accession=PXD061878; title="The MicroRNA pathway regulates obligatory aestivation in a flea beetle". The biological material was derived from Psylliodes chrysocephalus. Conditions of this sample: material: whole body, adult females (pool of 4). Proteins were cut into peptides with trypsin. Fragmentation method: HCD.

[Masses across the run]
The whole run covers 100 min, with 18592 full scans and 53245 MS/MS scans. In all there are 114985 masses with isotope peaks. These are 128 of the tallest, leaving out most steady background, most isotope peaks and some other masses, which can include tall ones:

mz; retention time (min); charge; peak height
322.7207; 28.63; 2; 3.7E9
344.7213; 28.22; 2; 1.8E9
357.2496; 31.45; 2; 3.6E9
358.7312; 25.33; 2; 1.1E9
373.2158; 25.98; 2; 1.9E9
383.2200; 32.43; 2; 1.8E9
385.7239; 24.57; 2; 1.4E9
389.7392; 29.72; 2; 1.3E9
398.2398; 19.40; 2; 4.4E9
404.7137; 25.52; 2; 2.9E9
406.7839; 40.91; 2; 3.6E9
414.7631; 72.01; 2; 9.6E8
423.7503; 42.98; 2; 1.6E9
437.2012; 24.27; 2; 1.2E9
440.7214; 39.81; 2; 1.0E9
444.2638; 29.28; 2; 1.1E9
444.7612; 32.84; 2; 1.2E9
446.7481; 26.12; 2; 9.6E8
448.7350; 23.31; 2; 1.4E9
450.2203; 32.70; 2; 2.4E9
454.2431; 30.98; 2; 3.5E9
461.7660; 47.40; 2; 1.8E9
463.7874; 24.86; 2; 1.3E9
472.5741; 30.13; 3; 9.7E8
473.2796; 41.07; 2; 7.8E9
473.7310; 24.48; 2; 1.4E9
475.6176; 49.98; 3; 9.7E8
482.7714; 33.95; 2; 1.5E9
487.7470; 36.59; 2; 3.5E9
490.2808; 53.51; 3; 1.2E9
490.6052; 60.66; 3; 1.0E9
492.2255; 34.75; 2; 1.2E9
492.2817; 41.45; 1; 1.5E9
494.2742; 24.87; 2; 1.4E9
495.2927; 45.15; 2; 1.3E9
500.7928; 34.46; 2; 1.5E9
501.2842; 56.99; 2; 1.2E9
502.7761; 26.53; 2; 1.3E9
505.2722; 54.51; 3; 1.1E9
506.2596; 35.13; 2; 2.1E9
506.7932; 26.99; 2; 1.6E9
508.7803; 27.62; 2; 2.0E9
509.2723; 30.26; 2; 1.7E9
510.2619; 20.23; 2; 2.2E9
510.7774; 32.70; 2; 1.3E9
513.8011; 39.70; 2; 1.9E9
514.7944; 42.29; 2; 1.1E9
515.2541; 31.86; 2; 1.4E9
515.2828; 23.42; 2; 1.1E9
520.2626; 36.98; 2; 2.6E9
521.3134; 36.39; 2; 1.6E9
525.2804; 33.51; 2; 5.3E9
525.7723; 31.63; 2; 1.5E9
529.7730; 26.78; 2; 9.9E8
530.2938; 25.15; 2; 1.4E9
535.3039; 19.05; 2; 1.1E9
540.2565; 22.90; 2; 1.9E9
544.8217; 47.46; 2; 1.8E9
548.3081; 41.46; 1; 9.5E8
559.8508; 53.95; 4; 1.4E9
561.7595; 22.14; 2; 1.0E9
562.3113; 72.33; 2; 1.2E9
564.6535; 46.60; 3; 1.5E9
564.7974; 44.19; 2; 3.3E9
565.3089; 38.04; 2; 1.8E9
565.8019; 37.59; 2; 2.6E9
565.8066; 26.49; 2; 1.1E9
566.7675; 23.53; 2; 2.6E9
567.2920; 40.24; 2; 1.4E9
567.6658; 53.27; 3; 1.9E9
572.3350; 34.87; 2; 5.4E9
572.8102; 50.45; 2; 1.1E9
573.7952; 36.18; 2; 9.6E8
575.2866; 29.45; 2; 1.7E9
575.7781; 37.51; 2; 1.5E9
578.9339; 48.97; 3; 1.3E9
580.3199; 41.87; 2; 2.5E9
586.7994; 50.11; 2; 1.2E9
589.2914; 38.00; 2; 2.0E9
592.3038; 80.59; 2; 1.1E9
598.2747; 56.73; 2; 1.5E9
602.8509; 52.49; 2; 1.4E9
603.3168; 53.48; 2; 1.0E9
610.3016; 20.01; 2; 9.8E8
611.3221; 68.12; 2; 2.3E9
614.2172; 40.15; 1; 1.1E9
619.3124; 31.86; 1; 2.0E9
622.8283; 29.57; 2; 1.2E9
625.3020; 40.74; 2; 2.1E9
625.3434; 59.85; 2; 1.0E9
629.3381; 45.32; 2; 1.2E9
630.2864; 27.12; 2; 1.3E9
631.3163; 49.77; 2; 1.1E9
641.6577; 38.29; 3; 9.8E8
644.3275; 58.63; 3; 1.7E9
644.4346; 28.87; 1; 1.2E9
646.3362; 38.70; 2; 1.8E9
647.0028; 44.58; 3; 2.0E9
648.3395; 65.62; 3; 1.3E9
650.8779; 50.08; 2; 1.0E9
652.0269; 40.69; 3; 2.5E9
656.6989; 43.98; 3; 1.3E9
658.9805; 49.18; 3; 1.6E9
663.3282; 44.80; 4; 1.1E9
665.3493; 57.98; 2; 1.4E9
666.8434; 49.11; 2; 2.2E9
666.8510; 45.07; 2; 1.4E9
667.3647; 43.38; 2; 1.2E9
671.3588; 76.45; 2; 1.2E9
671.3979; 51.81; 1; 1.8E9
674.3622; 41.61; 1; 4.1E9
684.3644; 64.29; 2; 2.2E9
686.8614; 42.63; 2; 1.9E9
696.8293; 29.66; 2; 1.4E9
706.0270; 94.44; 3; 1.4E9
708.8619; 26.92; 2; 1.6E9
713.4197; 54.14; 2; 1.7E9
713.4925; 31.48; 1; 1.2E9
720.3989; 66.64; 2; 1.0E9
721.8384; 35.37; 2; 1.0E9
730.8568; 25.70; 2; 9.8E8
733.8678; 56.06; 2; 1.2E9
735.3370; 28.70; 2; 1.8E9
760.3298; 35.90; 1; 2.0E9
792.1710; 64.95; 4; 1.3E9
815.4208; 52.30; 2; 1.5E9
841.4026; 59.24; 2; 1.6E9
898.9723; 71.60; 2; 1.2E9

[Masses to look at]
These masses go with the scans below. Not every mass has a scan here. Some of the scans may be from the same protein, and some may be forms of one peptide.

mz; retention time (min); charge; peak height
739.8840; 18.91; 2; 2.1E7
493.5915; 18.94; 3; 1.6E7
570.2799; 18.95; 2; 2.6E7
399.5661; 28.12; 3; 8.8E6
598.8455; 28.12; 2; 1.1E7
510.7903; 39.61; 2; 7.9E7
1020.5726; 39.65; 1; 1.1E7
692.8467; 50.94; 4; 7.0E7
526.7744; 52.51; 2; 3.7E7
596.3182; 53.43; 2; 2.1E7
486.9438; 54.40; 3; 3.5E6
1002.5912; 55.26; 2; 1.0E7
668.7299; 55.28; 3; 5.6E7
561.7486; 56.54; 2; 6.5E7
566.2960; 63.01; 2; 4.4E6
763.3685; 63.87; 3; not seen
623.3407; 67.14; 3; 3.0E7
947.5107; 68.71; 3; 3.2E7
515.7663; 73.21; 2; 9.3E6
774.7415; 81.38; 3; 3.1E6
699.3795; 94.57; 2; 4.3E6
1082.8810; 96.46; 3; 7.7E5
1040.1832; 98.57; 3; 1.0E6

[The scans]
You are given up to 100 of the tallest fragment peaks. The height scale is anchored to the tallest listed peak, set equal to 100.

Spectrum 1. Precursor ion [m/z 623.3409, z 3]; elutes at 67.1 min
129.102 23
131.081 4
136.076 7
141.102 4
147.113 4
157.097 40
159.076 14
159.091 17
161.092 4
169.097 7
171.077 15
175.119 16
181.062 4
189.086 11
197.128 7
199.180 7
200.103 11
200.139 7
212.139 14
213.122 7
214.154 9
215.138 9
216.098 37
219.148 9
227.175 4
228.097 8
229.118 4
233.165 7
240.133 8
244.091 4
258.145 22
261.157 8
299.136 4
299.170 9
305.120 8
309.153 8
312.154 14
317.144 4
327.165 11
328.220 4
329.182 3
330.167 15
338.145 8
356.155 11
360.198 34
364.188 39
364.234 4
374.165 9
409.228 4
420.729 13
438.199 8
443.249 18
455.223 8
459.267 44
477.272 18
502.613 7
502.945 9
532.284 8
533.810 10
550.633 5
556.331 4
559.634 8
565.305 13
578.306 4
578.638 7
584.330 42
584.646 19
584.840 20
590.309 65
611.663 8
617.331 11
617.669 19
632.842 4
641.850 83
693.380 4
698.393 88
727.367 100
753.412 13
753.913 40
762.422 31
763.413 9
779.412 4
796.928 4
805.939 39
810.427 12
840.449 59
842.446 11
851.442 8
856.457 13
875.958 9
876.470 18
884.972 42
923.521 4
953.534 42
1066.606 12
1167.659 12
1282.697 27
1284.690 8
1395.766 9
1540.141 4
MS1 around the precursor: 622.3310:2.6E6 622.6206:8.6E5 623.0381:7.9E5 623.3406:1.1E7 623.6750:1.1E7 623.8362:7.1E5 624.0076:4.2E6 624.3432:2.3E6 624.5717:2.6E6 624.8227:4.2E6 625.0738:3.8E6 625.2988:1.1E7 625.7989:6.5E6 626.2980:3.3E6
Proposed sequence: VGTSQIDTLLLHMVGQR - secure, 99%
Fragment assignments:
727.367	y6
698.393	y12++
641.850	y11++
590.309	y5
840.449	y7
459.267	y4
584.330	y10++
953.534	y8
884.972	y16++
157.097	b2
753.913	y13-NH3++
805.939	y14++
364.188	y6++
216.098	internal SQ
360.198	y3
762.422	y13++
1282.697	y11
129.102	a2
258.145	b3
617.669	precursor-NH3+++
443.249	internal IDTL
477.272	y8++
175.119	y1
330.167	internal IDT
171.077	internal TS-H2O
312.154	internal IDT-H2O
159.076	internal GT
856.457	y15++
420.729	y7++
753.412	y13-H2O++
1167.659	y10
189.086	internal TS
617.331	precursor-H2O+++
327.165	b4-H2O
533.810	y9++
875.958	y16-H2O++
1395.766	y12
374.165	internal GTSQ
215.138	internal TL
455.223	b5-H2O
240.133	b3-H2O
197.128	internal TL-H2O
199.180	internal LL-CO
227.175	internal LL
632.842	y11-H2O++
299.136	internal TSQ-H2O
796.928	y14-H2O++
131.081	internal GT-CO
364.234	internal LLH
161.092	internal TS-CO
317.144	internal TSQ
229.118	internal ID
329.182	internal SQI

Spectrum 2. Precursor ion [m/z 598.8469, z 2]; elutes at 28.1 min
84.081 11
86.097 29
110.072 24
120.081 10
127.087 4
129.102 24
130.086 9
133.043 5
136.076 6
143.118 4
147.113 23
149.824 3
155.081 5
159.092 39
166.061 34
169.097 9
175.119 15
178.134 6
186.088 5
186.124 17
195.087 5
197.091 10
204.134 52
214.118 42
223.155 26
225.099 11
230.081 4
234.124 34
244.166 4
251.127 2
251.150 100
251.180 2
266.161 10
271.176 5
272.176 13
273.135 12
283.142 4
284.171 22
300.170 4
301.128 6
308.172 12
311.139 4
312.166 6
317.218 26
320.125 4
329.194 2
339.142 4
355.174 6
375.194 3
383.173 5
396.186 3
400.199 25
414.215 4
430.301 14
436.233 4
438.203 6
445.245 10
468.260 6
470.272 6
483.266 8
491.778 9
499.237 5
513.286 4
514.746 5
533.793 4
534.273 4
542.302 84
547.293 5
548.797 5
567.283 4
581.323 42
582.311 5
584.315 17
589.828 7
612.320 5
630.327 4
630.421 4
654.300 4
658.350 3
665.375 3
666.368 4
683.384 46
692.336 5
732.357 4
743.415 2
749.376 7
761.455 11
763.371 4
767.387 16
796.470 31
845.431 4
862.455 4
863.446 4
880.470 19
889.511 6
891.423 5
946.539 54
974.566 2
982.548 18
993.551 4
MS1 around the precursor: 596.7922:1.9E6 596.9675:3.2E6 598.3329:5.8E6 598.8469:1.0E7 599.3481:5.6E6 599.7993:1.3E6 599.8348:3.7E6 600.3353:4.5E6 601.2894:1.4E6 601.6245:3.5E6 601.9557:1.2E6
Proposed sequence: LHGQMTVLLGK - secure, 99%
Fragment assignments:
251.150	b2
542.302	y10++
946.539	y9
204.134	y2
86.097	imm. L/I
317.218	y3
223.155	a2
129.102	y1-H2O
110.072	imm. H
147.113	y1
880.470	b8
186.124	y2-H2O
767.387	b7
430.301	y4
308.172	b3
761.455	y7
84.081	imm. K-NH3
445.245	internal MTVL
130.086	y1-NH3
749.376	b7-H2O
889.511	y8
195.087	internal HG
186.088	internal GQ
863.446	b8-NH3
436.233	b4
533.793	y10-NH3++
630.421	y6
862.455	b8-H2O
993.551	b9
375.194	b7-H2O++

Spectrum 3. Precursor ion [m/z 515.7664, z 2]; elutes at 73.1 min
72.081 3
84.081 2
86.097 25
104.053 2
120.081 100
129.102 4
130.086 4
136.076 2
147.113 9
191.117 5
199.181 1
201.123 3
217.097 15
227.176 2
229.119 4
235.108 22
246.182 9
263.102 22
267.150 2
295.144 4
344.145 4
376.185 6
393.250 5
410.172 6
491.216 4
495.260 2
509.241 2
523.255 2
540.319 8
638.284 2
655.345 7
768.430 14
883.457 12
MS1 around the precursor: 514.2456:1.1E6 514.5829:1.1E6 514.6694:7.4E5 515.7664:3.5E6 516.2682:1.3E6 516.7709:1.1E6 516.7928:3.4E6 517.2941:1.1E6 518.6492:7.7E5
Proposed sequence: FDLDFFVK - secure, 99%
Fragment assignments:
120.081	imm. F
86.097	imm. L/I
235.108	a2
263.102	b2
768.430	y6
883.457	y7
147.113	y1
246.182	y2
540.319	y4
655.345	y5
410.172	internal DFF
376.185	b3
393.250	y3
130.086	y1-NH3
344.145	internal DLD
129.102	y1-H2O
229.119	internal DL
491.216	b4
295.144	internal FF
201.123	internal DL-CO
72.081	imm. V
638.284	b5
84.081	imm. K-NH3
523.255	internal LDFF
267.150	internal FF-CO
509.241	internal DFFV

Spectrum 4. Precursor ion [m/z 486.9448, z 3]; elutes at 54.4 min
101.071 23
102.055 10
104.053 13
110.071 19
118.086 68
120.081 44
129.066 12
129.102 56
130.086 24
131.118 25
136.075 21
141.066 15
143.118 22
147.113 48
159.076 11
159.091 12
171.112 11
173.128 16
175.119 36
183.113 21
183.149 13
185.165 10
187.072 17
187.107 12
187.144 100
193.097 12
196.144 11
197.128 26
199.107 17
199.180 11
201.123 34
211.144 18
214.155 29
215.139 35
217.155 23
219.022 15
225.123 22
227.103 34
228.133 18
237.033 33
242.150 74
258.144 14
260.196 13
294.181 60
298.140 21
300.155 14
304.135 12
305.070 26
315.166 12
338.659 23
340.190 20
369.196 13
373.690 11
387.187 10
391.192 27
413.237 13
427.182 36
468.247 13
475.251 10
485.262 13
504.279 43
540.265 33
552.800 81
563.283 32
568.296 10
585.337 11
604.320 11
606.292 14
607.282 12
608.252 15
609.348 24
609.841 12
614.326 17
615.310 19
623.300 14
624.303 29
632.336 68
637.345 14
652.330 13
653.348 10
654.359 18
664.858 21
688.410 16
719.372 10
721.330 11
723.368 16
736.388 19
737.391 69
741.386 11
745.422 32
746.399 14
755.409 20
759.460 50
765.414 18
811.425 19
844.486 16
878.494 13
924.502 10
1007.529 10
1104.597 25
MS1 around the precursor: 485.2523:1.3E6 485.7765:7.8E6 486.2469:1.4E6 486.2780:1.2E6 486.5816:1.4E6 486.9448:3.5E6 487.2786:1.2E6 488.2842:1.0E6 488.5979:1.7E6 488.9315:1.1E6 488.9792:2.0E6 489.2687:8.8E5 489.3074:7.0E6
Proposed sequence: IQLPELLDKDFK - secure, 99%
Fragment assignments:
552.800	y9++
242.150	b2
294.181	y2
129.102	y1-H2O
147.113	y1
120.081	imm. F
504.279	y8++
214.155	a2
1104.597	y9
130.086	y1-NH3
609.348	y10++
101.071	imm. Q
225.123	b2-NH3
664.858	y11-NH3++
765.414	y6
652.330	y5
878.494	y7
468.247	internal QLPE
568.296	internal PELLD
102.055	imm. E
Apparently also in the isolation window: ADLSVQVIQLSER (3+), giving y1 175.119, b2 187.072, b3 300.155, b4 387.187, y3 391.192, y5 632.336, y6 745.422, y7 844.486

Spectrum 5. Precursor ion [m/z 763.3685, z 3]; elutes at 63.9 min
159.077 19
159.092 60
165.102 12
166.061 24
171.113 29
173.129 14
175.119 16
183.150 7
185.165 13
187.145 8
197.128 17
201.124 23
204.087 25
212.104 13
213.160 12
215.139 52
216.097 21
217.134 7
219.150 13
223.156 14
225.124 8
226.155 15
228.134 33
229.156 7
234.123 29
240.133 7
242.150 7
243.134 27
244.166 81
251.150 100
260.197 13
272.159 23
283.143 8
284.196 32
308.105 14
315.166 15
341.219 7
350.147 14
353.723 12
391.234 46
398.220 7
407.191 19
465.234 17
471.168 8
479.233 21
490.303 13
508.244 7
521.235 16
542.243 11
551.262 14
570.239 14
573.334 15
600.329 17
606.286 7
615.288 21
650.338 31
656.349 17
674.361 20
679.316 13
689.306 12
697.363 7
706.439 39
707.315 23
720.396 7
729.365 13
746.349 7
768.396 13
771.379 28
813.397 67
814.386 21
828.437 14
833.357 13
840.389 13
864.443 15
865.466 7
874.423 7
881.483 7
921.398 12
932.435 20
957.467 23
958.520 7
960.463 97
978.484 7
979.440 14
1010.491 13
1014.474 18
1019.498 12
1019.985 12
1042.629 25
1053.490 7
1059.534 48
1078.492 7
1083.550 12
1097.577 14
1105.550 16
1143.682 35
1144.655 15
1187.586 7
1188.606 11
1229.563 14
Proposed sequence: LHPPPDGGWGSQVFYC[+57.0215]VFPK - secure, 99%
Fragment assignments:
251.150	b2
960.463	y7
244.166	y2
813.397	y6
159.092	imm. W
1059.534	y8
391.234	y3
650.338	y5
771.379	b8
957.467	b9
615.288	b12++
479.233	b9++
407.191	internal PPPD
1014.474	b10
521.235	internal PPPDGG
315.166	internal SQV
226.155	y2-H2O
223.156	a2
1229.563	b12
570.239	internal VFYC[+57.0215]
551.262	b11++
490.303	y4
471.168	internal FYC[+57.0215]
1187.586	y9
606.286	b12-H2O++

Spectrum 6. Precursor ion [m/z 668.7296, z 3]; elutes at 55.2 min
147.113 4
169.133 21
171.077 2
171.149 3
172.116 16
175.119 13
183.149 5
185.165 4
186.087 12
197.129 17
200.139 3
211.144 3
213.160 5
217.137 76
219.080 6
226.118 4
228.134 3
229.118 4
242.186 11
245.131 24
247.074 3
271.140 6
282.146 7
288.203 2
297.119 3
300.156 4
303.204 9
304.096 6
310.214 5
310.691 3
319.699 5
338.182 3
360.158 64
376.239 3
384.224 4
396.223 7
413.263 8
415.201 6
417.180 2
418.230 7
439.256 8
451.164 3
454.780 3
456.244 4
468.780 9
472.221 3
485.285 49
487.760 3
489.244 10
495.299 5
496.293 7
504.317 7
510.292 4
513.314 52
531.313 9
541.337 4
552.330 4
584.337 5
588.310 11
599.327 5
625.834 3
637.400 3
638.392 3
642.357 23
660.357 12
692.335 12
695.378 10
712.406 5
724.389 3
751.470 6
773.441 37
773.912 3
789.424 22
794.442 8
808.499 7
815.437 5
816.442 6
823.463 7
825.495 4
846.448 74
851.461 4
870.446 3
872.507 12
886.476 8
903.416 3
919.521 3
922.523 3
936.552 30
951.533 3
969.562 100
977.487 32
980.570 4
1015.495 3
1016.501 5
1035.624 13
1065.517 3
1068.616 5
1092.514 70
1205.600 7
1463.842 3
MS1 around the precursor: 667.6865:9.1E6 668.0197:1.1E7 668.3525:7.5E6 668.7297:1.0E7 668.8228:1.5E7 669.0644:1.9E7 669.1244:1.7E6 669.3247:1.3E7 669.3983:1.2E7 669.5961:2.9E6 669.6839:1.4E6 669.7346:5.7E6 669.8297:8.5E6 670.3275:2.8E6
Proposed sequence: IKPTTPIGQVPVLEIDGVK - secure, 99%
Fragment assignments:
969.562	y9
485.285	y9++
773.441	y7
936.552	b9
1035.624	b10
660.357	y6
872.507	y8
242.186	b2
303.204	y3
531.313	y5
468.780	b9++
439.256	internal PVLE
396.223	internal PIGQ
808.499	b8
418.230	y4
282.146	internal PTT-H2O
751.470	b7
319.699	b6++
1068.616	y10
310.214	internal PVL
147.113	y1
510.292	internal PTTPI
541.337	b5
300.156	internal PTT
638.392	b6
310.691	b6-H2O++
376.239	b7++
919.521	b9-NH3
1463.842	y14

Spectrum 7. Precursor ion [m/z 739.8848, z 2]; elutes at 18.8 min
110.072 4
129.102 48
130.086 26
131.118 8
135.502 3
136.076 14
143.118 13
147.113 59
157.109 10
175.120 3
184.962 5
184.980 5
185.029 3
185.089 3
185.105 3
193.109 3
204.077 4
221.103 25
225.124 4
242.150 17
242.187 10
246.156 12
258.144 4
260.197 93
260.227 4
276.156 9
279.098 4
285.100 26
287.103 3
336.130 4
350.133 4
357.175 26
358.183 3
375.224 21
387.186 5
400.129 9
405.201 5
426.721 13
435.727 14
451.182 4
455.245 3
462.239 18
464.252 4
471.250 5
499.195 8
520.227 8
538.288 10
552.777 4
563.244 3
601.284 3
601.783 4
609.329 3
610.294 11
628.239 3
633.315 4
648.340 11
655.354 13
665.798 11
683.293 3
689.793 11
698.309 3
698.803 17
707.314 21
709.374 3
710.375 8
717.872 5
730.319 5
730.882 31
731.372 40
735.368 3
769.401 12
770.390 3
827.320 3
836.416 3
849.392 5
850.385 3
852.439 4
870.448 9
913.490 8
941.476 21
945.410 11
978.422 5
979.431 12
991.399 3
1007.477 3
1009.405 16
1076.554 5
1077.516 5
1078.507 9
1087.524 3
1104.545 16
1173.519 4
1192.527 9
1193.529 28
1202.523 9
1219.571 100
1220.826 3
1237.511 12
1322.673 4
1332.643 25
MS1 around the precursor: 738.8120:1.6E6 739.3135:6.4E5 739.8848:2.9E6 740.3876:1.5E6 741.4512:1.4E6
Proposed sequence: RPSNTVNTAYDLK - secure, 99%
Fragment assignments:
1219.571	b11
260.197	y2
147.113	y1
129.102	y1-H2O
731.372	precursor-NH3++
730.882	precursor-H2O++
130.086	y1-NH3
1332.643	b12
375.224	y3
941.476	b9
462.239	y8++
1104.545	b10
136.076	imm. Y
435.727	b8++
655.354	b6
426.721	b8-H2O++
769.401	b7
610.294	b11++
538.288	y4
242.187	y2-H2O
870.448	b8
1202.523	b11-NH3
913.490	a9
710.375	y6
471.250	b9++
1076.554	a10
279.098	internal YD
350.133	internal AYD
451.182	internal TAYD
852.439	b8-H2O
552.777	b10++
601.783	b11-NH3++
1322.673	y12
601.284	b11-H2O++
609.329	y5
455.245	b4
1087.524	b10-NH3
Apparently also in the isolation window: M[+15.9949]HDVESELDEEK (2+), giving y2 276.156, b2 285.100, b3 400.129, y3 405.201, b4 499.195, y4 520.227, b5 628.239, y5 633.315, y7 849.392, y10 1192.527

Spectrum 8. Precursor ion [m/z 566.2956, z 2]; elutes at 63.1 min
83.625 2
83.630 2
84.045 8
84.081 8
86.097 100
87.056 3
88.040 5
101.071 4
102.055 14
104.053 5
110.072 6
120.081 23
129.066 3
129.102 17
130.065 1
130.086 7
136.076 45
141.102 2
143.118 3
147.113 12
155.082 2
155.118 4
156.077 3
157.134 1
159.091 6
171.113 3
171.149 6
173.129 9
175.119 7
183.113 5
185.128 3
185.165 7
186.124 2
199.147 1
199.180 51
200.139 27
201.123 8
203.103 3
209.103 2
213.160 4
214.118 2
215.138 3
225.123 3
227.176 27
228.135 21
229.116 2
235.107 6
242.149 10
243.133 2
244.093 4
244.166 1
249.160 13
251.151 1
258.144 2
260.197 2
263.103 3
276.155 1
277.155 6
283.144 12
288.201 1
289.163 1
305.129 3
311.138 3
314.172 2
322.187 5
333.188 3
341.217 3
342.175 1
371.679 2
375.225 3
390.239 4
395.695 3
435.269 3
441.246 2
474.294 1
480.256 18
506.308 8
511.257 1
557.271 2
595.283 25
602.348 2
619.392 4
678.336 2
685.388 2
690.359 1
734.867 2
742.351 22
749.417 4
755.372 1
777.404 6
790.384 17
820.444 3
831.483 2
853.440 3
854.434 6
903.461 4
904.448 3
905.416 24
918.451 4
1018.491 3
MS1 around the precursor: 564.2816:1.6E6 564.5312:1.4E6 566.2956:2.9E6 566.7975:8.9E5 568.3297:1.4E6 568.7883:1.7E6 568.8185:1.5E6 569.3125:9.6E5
Proposed sequence: LLYFN[+0.9840]FTGR - favoured, 70%; or LIYFN[+0.9840]FTGR - outside chance, 30%
Fragment assignments, taking the likeliest candidate:
86.097	imm. L/I
199.180	a2
136.076	imm. Y
227.176	b2
595.283	y5
905.416	y7
120.081	imm. F
742.351	y6
480.256	y4
249.160	internal LY-CO
283.144	internal YF-CO
175.119	y1
277.155	internal LY
235.107	internal FN[+0.9840]-CO
390.239	b3
311.138	internal YF
1018.491	y8
263.103	internal FN[+0.9840]
333.188	y3
371.679	y6++

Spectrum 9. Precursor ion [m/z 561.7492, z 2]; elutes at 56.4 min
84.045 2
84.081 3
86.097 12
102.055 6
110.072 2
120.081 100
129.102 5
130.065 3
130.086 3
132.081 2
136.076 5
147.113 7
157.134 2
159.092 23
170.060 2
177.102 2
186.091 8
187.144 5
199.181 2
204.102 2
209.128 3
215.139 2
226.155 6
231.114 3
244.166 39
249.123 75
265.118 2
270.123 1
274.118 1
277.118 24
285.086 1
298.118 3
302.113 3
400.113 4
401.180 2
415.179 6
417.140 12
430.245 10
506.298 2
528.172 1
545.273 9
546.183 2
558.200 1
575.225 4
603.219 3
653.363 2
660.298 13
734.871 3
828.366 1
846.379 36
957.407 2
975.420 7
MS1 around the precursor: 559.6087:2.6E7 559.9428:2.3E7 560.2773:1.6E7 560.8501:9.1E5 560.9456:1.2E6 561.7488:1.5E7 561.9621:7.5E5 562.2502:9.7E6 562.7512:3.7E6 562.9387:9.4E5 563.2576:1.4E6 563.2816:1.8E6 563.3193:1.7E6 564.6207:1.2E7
Proposed sequence: FEWDDWPK - secure, 99%
Fragment assignments:
120.081	imm. F
249.123	a2
244.166	y2
846.379	y6
277.118	b2
159.092	imm. W
660.298	y5
417.140	internal WDD
430.245	y3
545.273	y4
975.420	y7
147.113	y1
226.155	y2-H2O
415.179	y6-NH3++
102.055	imm. E
129.102	y1-H2O
302.113	internal WD
603.219	internal WDDW
84.081	imm. K-NH3
130.086	y1-NH3
957.407	y7-H2O
84.045	imm. E-H2O
546.183	internal EWDD
274.118	internal WD-CO
828.366	y6-H2O

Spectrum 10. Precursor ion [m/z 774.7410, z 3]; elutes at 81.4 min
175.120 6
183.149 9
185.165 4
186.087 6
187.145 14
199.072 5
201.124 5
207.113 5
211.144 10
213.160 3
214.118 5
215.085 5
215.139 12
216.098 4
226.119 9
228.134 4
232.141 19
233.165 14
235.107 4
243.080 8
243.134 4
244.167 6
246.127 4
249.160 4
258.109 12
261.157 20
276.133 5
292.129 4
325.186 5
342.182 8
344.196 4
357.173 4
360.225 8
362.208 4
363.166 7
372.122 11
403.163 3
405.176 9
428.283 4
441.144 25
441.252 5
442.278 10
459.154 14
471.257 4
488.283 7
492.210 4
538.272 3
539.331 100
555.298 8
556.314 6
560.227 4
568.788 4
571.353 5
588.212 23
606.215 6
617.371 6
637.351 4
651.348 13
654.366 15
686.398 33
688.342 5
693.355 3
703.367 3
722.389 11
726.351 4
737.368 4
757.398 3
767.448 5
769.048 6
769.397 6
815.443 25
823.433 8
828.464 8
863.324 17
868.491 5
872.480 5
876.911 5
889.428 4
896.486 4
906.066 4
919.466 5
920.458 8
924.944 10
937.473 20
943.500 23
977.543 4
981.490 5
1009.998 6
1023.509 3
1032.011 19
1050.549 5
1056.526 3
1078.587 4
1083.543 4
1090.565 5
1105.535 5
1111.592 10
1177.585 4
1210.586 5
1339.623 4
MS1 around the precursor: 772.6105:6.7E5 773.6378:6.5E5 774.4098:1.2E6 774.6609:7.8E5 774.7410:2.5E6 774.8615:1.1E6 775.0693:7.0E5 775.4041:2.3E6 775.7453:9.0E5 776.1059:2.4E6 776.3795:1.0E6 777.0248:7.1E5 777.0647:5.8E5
Proposed sequence: LTPLMVNVLEC[+57.0215]INTAYQVNK as its M+2 isotope - secure, 98%
Fragment assignments:
937.473	y8
261.157	y2
187.145	a2
651.348	y5
215.139	b2
722.389	y6
360.225	y3
823.433	y7
920.458	y8-NH3
488.283	y4
556.314	b5
1210.586	y10
1050.549	y9
919.466	y8-H2O
868.491	b8
1339.623	y11
471.257	y4-NH3

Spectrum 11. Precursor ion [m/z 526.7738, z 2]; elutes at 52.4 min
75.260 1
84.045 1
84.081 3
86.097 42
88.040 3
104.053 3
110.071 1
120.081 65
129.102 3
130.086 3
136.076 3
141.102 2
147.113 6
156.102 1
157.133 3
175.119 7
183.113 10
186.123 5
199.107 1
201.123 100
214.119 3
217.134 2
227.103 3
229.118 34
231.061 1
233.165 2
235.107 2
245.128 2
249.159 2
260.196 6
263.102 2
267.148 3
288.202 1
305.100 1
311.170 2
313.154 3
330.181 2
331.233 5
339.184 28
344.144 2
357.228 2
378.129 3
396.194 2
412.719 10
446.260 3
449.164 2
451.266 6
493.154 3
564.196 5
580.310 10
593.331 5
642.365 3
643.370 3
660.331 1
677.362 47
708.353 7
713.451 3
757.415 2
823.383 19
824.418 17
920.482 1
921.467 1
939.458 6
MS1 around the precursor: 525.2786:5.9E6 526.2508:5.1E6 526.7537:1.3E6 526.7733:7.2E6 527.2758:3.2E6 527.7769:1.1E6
Proposed sequence: LDFPEYLR - secure, 99%
Fragment assignments:
201.123	a2
120.081	imm. F
677.362	y5
86.097	imm. L/I
229.118	b2
339.184	y5++
412.719	y6++
580.310	y4
175.119	y1
939.458	y7
451.266	y3
136.076	imm. Y
88.040	imm. D
227.103	internal PE
330.181	y5-H2O++
217.134	internal FP-CO
263.102	internal DF
235.107	internal DF-CO
245.128	internal FP
660.331	y5-NH3
84.045	imm. E-H2O
199.107	internal PE-CO
288.202	y2

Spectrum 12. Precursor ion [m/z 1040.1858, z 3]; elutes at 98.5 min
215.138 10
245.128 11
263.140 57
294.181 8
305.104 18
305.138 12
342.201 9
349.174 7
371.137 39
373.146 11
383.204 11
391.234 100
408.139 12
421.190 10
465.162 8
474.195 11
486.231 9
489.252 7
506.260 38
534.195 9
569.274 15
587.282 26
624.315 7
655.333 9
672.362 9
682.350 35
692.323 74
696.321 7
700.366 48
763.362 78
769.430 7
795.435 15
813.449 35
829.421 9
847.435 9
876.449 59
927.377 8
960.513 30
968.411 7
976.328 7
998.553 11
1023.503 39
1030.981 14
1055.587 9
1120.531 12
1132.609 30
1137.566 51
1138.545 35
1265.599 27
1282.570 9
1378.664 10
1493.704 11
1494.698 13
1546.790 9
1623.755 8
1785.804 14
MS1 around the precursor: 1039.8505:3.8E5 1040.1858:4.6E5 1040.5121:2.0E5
Proposed sequence: ITWADLIFLC[+57.0215]VYEDLQNFLAGEDPFK as its M+1 isotope - secure, 98%
Fragment assignments:
391.234	y3
763.362	y7
692.323	y6
876.449	y8
263.140	internal VY
1137.566	y10
700.366	b6
1023.503	y9
506.260	y4
813.449	b7
682.350	b6-H2O
960.513	b8
1265.599	y11
587.282	b5
569.274	y10++
795.435	b7-H2O
1785.804	y15
1494.698	y13 isotope
1120.531	y10-NH3
408.139	internal YED
474.195	internal TWAD
245.128	internal PF
1493.704	y13
383.204	b3-H2O
215.138	b2
421.190	internal FLC[+57.0215]
1055.587	b9-H2O
486.231	internal WADL
342.201	internal DLI
294.181	y2
624.315	y11-H2O++

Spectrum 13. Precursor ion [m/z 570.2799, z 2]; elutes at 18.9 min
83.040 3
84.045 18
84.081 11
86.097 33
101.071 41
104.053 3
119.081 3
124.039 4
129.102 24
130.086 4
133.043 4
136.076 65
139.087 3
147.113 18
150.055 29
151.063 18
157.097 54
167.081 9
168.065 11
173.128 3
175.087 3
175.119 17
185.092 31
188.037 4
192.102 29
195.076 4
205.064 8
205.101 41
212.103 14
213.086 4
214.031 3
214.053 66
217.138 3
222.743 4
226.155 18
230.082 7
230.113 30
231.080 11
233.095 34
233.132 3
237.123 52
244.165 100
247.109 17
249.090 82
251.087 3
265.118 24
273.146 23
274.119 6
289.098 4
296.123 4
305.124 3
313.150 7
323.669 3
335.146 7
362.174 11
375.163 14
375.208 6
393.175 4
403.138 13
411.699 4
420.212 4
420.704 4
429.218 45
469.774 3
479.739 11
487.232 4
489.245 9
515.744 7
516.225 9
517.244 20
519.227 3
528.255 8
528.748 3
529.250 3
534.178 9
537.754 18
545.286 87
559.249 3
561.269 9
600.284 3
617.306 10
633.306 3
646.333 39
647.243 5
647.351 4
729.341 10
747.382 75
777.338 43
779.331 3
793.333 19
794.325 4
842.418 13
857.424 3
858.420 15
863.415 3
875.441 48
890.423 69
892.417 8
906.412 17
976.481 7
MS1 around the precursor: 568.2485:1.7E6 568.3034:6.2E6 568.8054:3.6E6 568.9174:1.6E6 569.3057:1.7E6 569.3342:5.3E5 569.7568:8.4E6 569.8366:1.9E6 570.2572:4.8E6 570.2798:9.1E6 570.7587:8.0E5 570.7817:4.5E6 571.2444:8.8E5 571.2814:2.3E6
Proposed sequence: YTQTTPLC[+57.0215]R - secure, 99%
Fragment assignments:
545.286	y4
747.382	y6
136.076	imm. Y
237.123	a2
875.441	y7
429.218	y7-H2O++
101.071	imm. Q
646.333	y5
86.097	imm. L/I
265.118	b2
273.146	y4++
84.045	imm. Q-NH3
175.119	y1
247.109	b2-H2O
858.420	y7-NH3
375.163	b3-H2O
479.739	y8-H2O++
561.269	precursor-H2O++
528.255	y4-NH3
976.481	y8
335.146	y2
393.175	b3
133.043	imm. C(cam)
323.669	y5++
857.424	y7-H2O

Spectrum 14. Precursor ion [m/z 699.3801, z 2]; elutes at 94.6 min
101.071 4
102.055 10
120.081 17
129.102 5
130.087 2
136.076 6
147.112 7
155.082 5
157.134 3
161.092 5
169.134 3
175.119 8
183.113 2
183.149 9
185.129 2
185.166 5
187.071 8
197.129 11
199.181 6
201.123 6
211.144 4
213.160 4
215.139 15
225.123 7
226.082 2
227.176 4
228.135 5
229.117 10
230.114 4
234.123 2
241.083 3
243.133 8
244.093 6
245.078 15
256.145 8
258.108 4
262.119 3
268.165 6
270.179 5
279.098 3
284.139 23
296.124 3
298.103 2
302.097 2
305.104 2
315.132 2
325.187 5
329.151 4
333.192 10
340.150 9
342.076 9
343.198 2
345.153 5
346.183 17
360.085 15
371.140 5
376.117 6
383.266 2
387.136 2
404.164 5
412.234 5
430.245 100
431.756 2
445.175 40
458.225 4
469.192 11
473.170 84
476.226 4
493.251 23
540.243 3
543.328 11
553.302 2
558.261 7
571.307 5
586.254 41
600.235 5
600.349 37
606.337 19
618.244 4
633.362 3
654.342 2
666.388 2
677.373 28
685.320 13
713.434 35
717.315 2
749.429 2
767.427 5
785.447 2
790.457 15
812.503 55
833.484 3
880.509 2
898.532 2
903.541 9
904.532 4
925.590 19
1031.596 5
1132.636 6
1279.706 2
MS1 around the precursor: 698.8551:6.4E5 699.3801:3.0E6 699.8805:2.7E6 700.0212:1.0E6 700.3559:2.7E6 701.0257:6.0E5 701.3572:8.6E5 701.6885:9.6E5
Proposed sequence: C[+39.9949]TDLIVLGLPWK - favoured, 70%
Fragment assignments:
430.245	y3
473.170	b4
812.503	y7
586.254	b5
445.175	a4
600.349	y5
713.434	y6
284.139	internal PW
925.590	y8
360.085	b3
685.320	b6
543.328	y4
229.117	internal DL
333.192	y2
342.076	b3-H2O
183.149	internal LP-CO
256.145	internal PW-CO
147.112	y1
558.261	a5
201.123	internal DL-CO
268.165	internal GLP
199.181	internal LI-CO
412.234	y3-H2O
129.102	y1-H2O
270.179	internal VLG
185.166	internal IV-CO
211.144	internal LP
227.176	internal LI
213.160	internal IV
383.266	internal IVLG
130.087	y1-NH3

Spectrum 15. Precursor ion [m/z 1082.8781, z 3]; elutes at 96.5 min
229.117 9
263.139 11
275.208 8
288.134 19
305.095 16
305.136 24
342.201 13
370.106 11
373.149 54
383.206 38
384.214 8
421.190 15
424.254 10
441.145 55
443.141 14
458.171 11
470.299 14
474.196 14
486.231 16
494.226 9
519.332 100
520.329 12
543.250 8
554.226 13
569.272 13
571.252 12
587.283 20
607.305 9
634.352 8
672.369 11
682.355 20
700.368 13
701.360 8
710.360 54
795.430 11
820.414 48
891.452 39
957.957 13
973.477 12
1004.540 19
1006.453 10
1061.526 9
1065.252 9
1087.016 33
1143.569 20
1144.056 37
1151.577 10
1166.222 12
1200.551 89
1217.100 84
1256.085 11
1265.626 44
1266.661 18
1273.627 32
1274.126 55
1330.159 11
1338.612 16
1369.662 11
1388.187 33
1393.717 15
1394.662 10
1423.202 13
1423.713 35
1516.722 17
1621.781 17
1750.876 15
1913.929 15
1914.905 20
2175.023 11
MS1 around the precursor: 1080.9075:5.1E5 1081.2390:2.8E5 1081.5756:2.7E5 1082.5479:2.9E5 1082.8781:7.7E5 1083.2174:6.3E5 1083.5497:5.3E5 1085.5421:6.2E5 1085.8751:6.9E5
Proposed sequence: ITWADLIFLC[+57.0215]VYEDLQNFLAGEDPFKK as its M+1 isotope - secure, 99%
Fragment assignments:
519.332	y4
1217.100	y20++
1274.126	y21++ isotope
373.149	internal WAD
820.414	y7
891.452	y8
383.206	b3-H2O
1423.713	y24++ isotope
1087.016	y18++
1273.627	y21++
587.283	b5
682.355	b6-H2O
1143.569	y19++
1004.540	y9
486.231	internal WADL
1750.876	y15
421.190	internal FLC[+57.0215]
1913.929	y16
1393.717	y12
474.196	internal TWAD
342.201	internal DLI
1423.202	y24++
569.272	b5-H2O
700.368	b6
672.369	a6
795.430	b7-H2O
1330.159	y22++
634.352	y5
275.208	y2

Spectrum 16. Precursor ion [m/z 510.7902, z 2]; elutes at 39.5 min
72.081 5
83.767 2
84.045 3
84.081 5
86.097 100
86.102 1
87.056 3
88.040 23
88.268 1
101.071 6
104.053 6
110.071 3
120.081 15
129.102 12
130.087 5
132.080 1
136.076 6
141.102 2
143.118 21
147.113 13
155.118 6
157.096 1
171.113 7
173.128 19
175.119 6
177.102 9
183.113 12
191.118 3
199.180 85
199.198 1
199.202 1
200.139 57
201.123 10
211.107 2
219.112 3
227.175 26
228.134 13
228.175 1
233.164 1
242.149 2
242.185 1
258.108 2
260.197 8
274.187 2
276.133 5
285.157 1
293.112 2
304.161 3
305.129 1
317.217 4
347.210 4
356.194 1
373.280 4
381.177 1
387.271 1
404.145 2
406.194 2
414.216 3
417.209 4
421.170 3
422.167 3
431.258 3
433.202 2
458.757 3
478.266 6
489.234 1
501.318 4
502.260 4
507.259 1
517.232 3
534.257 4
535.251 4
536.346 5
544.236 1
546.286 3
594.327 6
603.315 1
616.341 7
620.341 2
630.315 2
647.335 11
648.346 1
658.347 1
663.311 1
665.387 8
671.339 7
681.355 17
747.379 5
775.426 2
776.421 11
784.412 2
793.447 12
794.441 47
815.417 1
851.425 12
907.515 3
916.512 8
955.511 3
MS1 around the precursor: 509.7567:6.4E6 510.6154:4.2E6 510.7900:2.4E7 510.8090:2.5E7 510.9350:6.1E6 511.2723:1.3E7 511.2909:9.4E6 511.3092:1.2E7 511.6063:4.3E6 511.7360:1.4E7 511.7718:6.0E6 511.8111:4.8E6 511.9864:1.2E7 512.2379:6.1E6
Proposed sequence: NLQEYLLK - secure, 99%
Fragment assignments:
86.097	imm. L/I
200.139	a2
228.134	b2
147.113	y1
793.447	y6
129.102	y1-H2O
776.421	y6-NH3
665.387	y5
260.197	y2
136.076	imm. Y
101.071	imm. Q
130.087	y1-NH3
536.346	y4
84.081	imm. K-NH3
534.257	internal LQEY
373.280	y3
421.170	internal QEY
87.056	a1
84.045	imm. E-H2O
211.107	b2-NH3
406.194	internal EYL
356.194	b3
242.185	y2-H2O

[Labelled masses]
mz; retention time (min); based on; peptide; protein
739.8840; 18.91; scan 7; RPSNTVNTAYDLK; glutathione transferase (A0A9P0CLF4)
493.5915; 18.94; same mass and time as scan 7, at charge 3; RPSNTVNTAYDLK; glutathione transferase (A0A9P0CLF4)
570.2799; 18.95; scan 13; YTQTTPLC[+57.0215]R; glutathione transferase (A0A9P0CLF4)
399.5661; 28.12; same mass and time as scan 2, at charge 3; LHGQMTVLLGK; glutathione transferase (A0A9P0CLF4)
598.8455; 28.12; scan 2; LHGQMTVLLGK; glutathione transferase (A0A9P0CLF4)
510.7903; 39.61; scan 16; NLQEYLLK; glutathione transferase (A0A9P0CLF4)
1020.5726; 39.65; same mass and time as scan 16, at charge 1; NLQEYLLK; glutathione transferase (A0A9P0CLF4)
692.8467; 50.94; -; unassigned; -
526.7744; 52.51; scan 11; LDFPEYLR; Serine protease K12H4.7 (A0A9P0CIB4)
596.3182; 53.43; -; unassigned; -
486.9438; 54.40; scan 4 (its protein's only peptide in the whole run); IQLPELLDKDFK; Uncharacterized protein (A0A9P0D6I4) (rests on one peptide)
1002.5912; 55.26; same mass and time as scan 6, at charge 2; IKPTTPIGQVPVLEIDGVK; glutathione transferase (A0A9P0CLF4)
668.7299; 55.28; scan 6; IKPTTPIGQVPVLEIDGVK; glutathione transferase (A0A9P0CLF4)
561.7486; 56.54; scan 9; FEWDDWPK; glutathione transferase (A0A9P0CLF4)
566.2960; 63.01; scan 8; LLYFN[+0.9840]FTGR (I or L uncertain); glutathione transferase (A0A9P0CLF4)
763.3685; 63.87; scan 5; LHPPPDGGWGSQVFYC[+57.0215]VFPK; TAR DNA-binding protein 43 (A0A9P0G9W1)
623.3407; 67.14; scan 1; VGTSQIDTLLLHMVGQR; Serine protease K12H4.7 (A0A9P0CIB4)
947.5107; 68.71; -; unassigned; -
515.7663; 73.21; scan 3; FDLDFFVK; Serine protease K12H4.7 (A0A9P0CIB4)
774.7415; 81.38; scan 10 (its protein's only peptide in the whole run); LTPLMVNVLEC[+57.0215]INTAYQVNK as its M+2 isotope; Uncharacterized protein (A0A9P0D6I4) (rests on one peptide)
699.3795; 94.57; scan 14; C[+39.9949]TDLIVLGLPWK (uncertain); TAR DNA-binding protein 43 (A0A9P0G9W1), if the peptide is right
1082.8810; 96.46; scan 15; ITWADLIFLC[+57.0215]VYEDLQNFLAGEDPFKK as its M+1 isotope; glutathione transferase (A0A9P0CLF4)
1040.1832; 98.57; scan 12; ITWADLIFLC[+57.0215]VYEDLQNFLAGEDPFK as its M+1 isotope; glutathione transferase (A0A9P0CLF4)

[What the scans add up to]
- Scans 1, 3 and 11: 3 peptides of Serine protease K12H4.7 (PSYICH_LOCUS3289, A0A9P0CIB4). These scans cover residues 205-212, 231-247 and 388-395 of its 496 residues.
- Scans 2, 6, 7, 8, 9, 12, 13, 15 and 16: 9 peptides of glutathione transferase (PSYICH_LOCUS2917, A0A9P0CLF4). These scans cover residues 7-15, 35-70, 122-132, 148-174 and 190-210 of its 213 residues.
- Scans 4 and 10: 2 peptides of Uncharacterized protein (PSYICH_LOCUS11517, A0A9P0D6I4). These scans cover residues 92-111 and 219-230 of its 382 residues.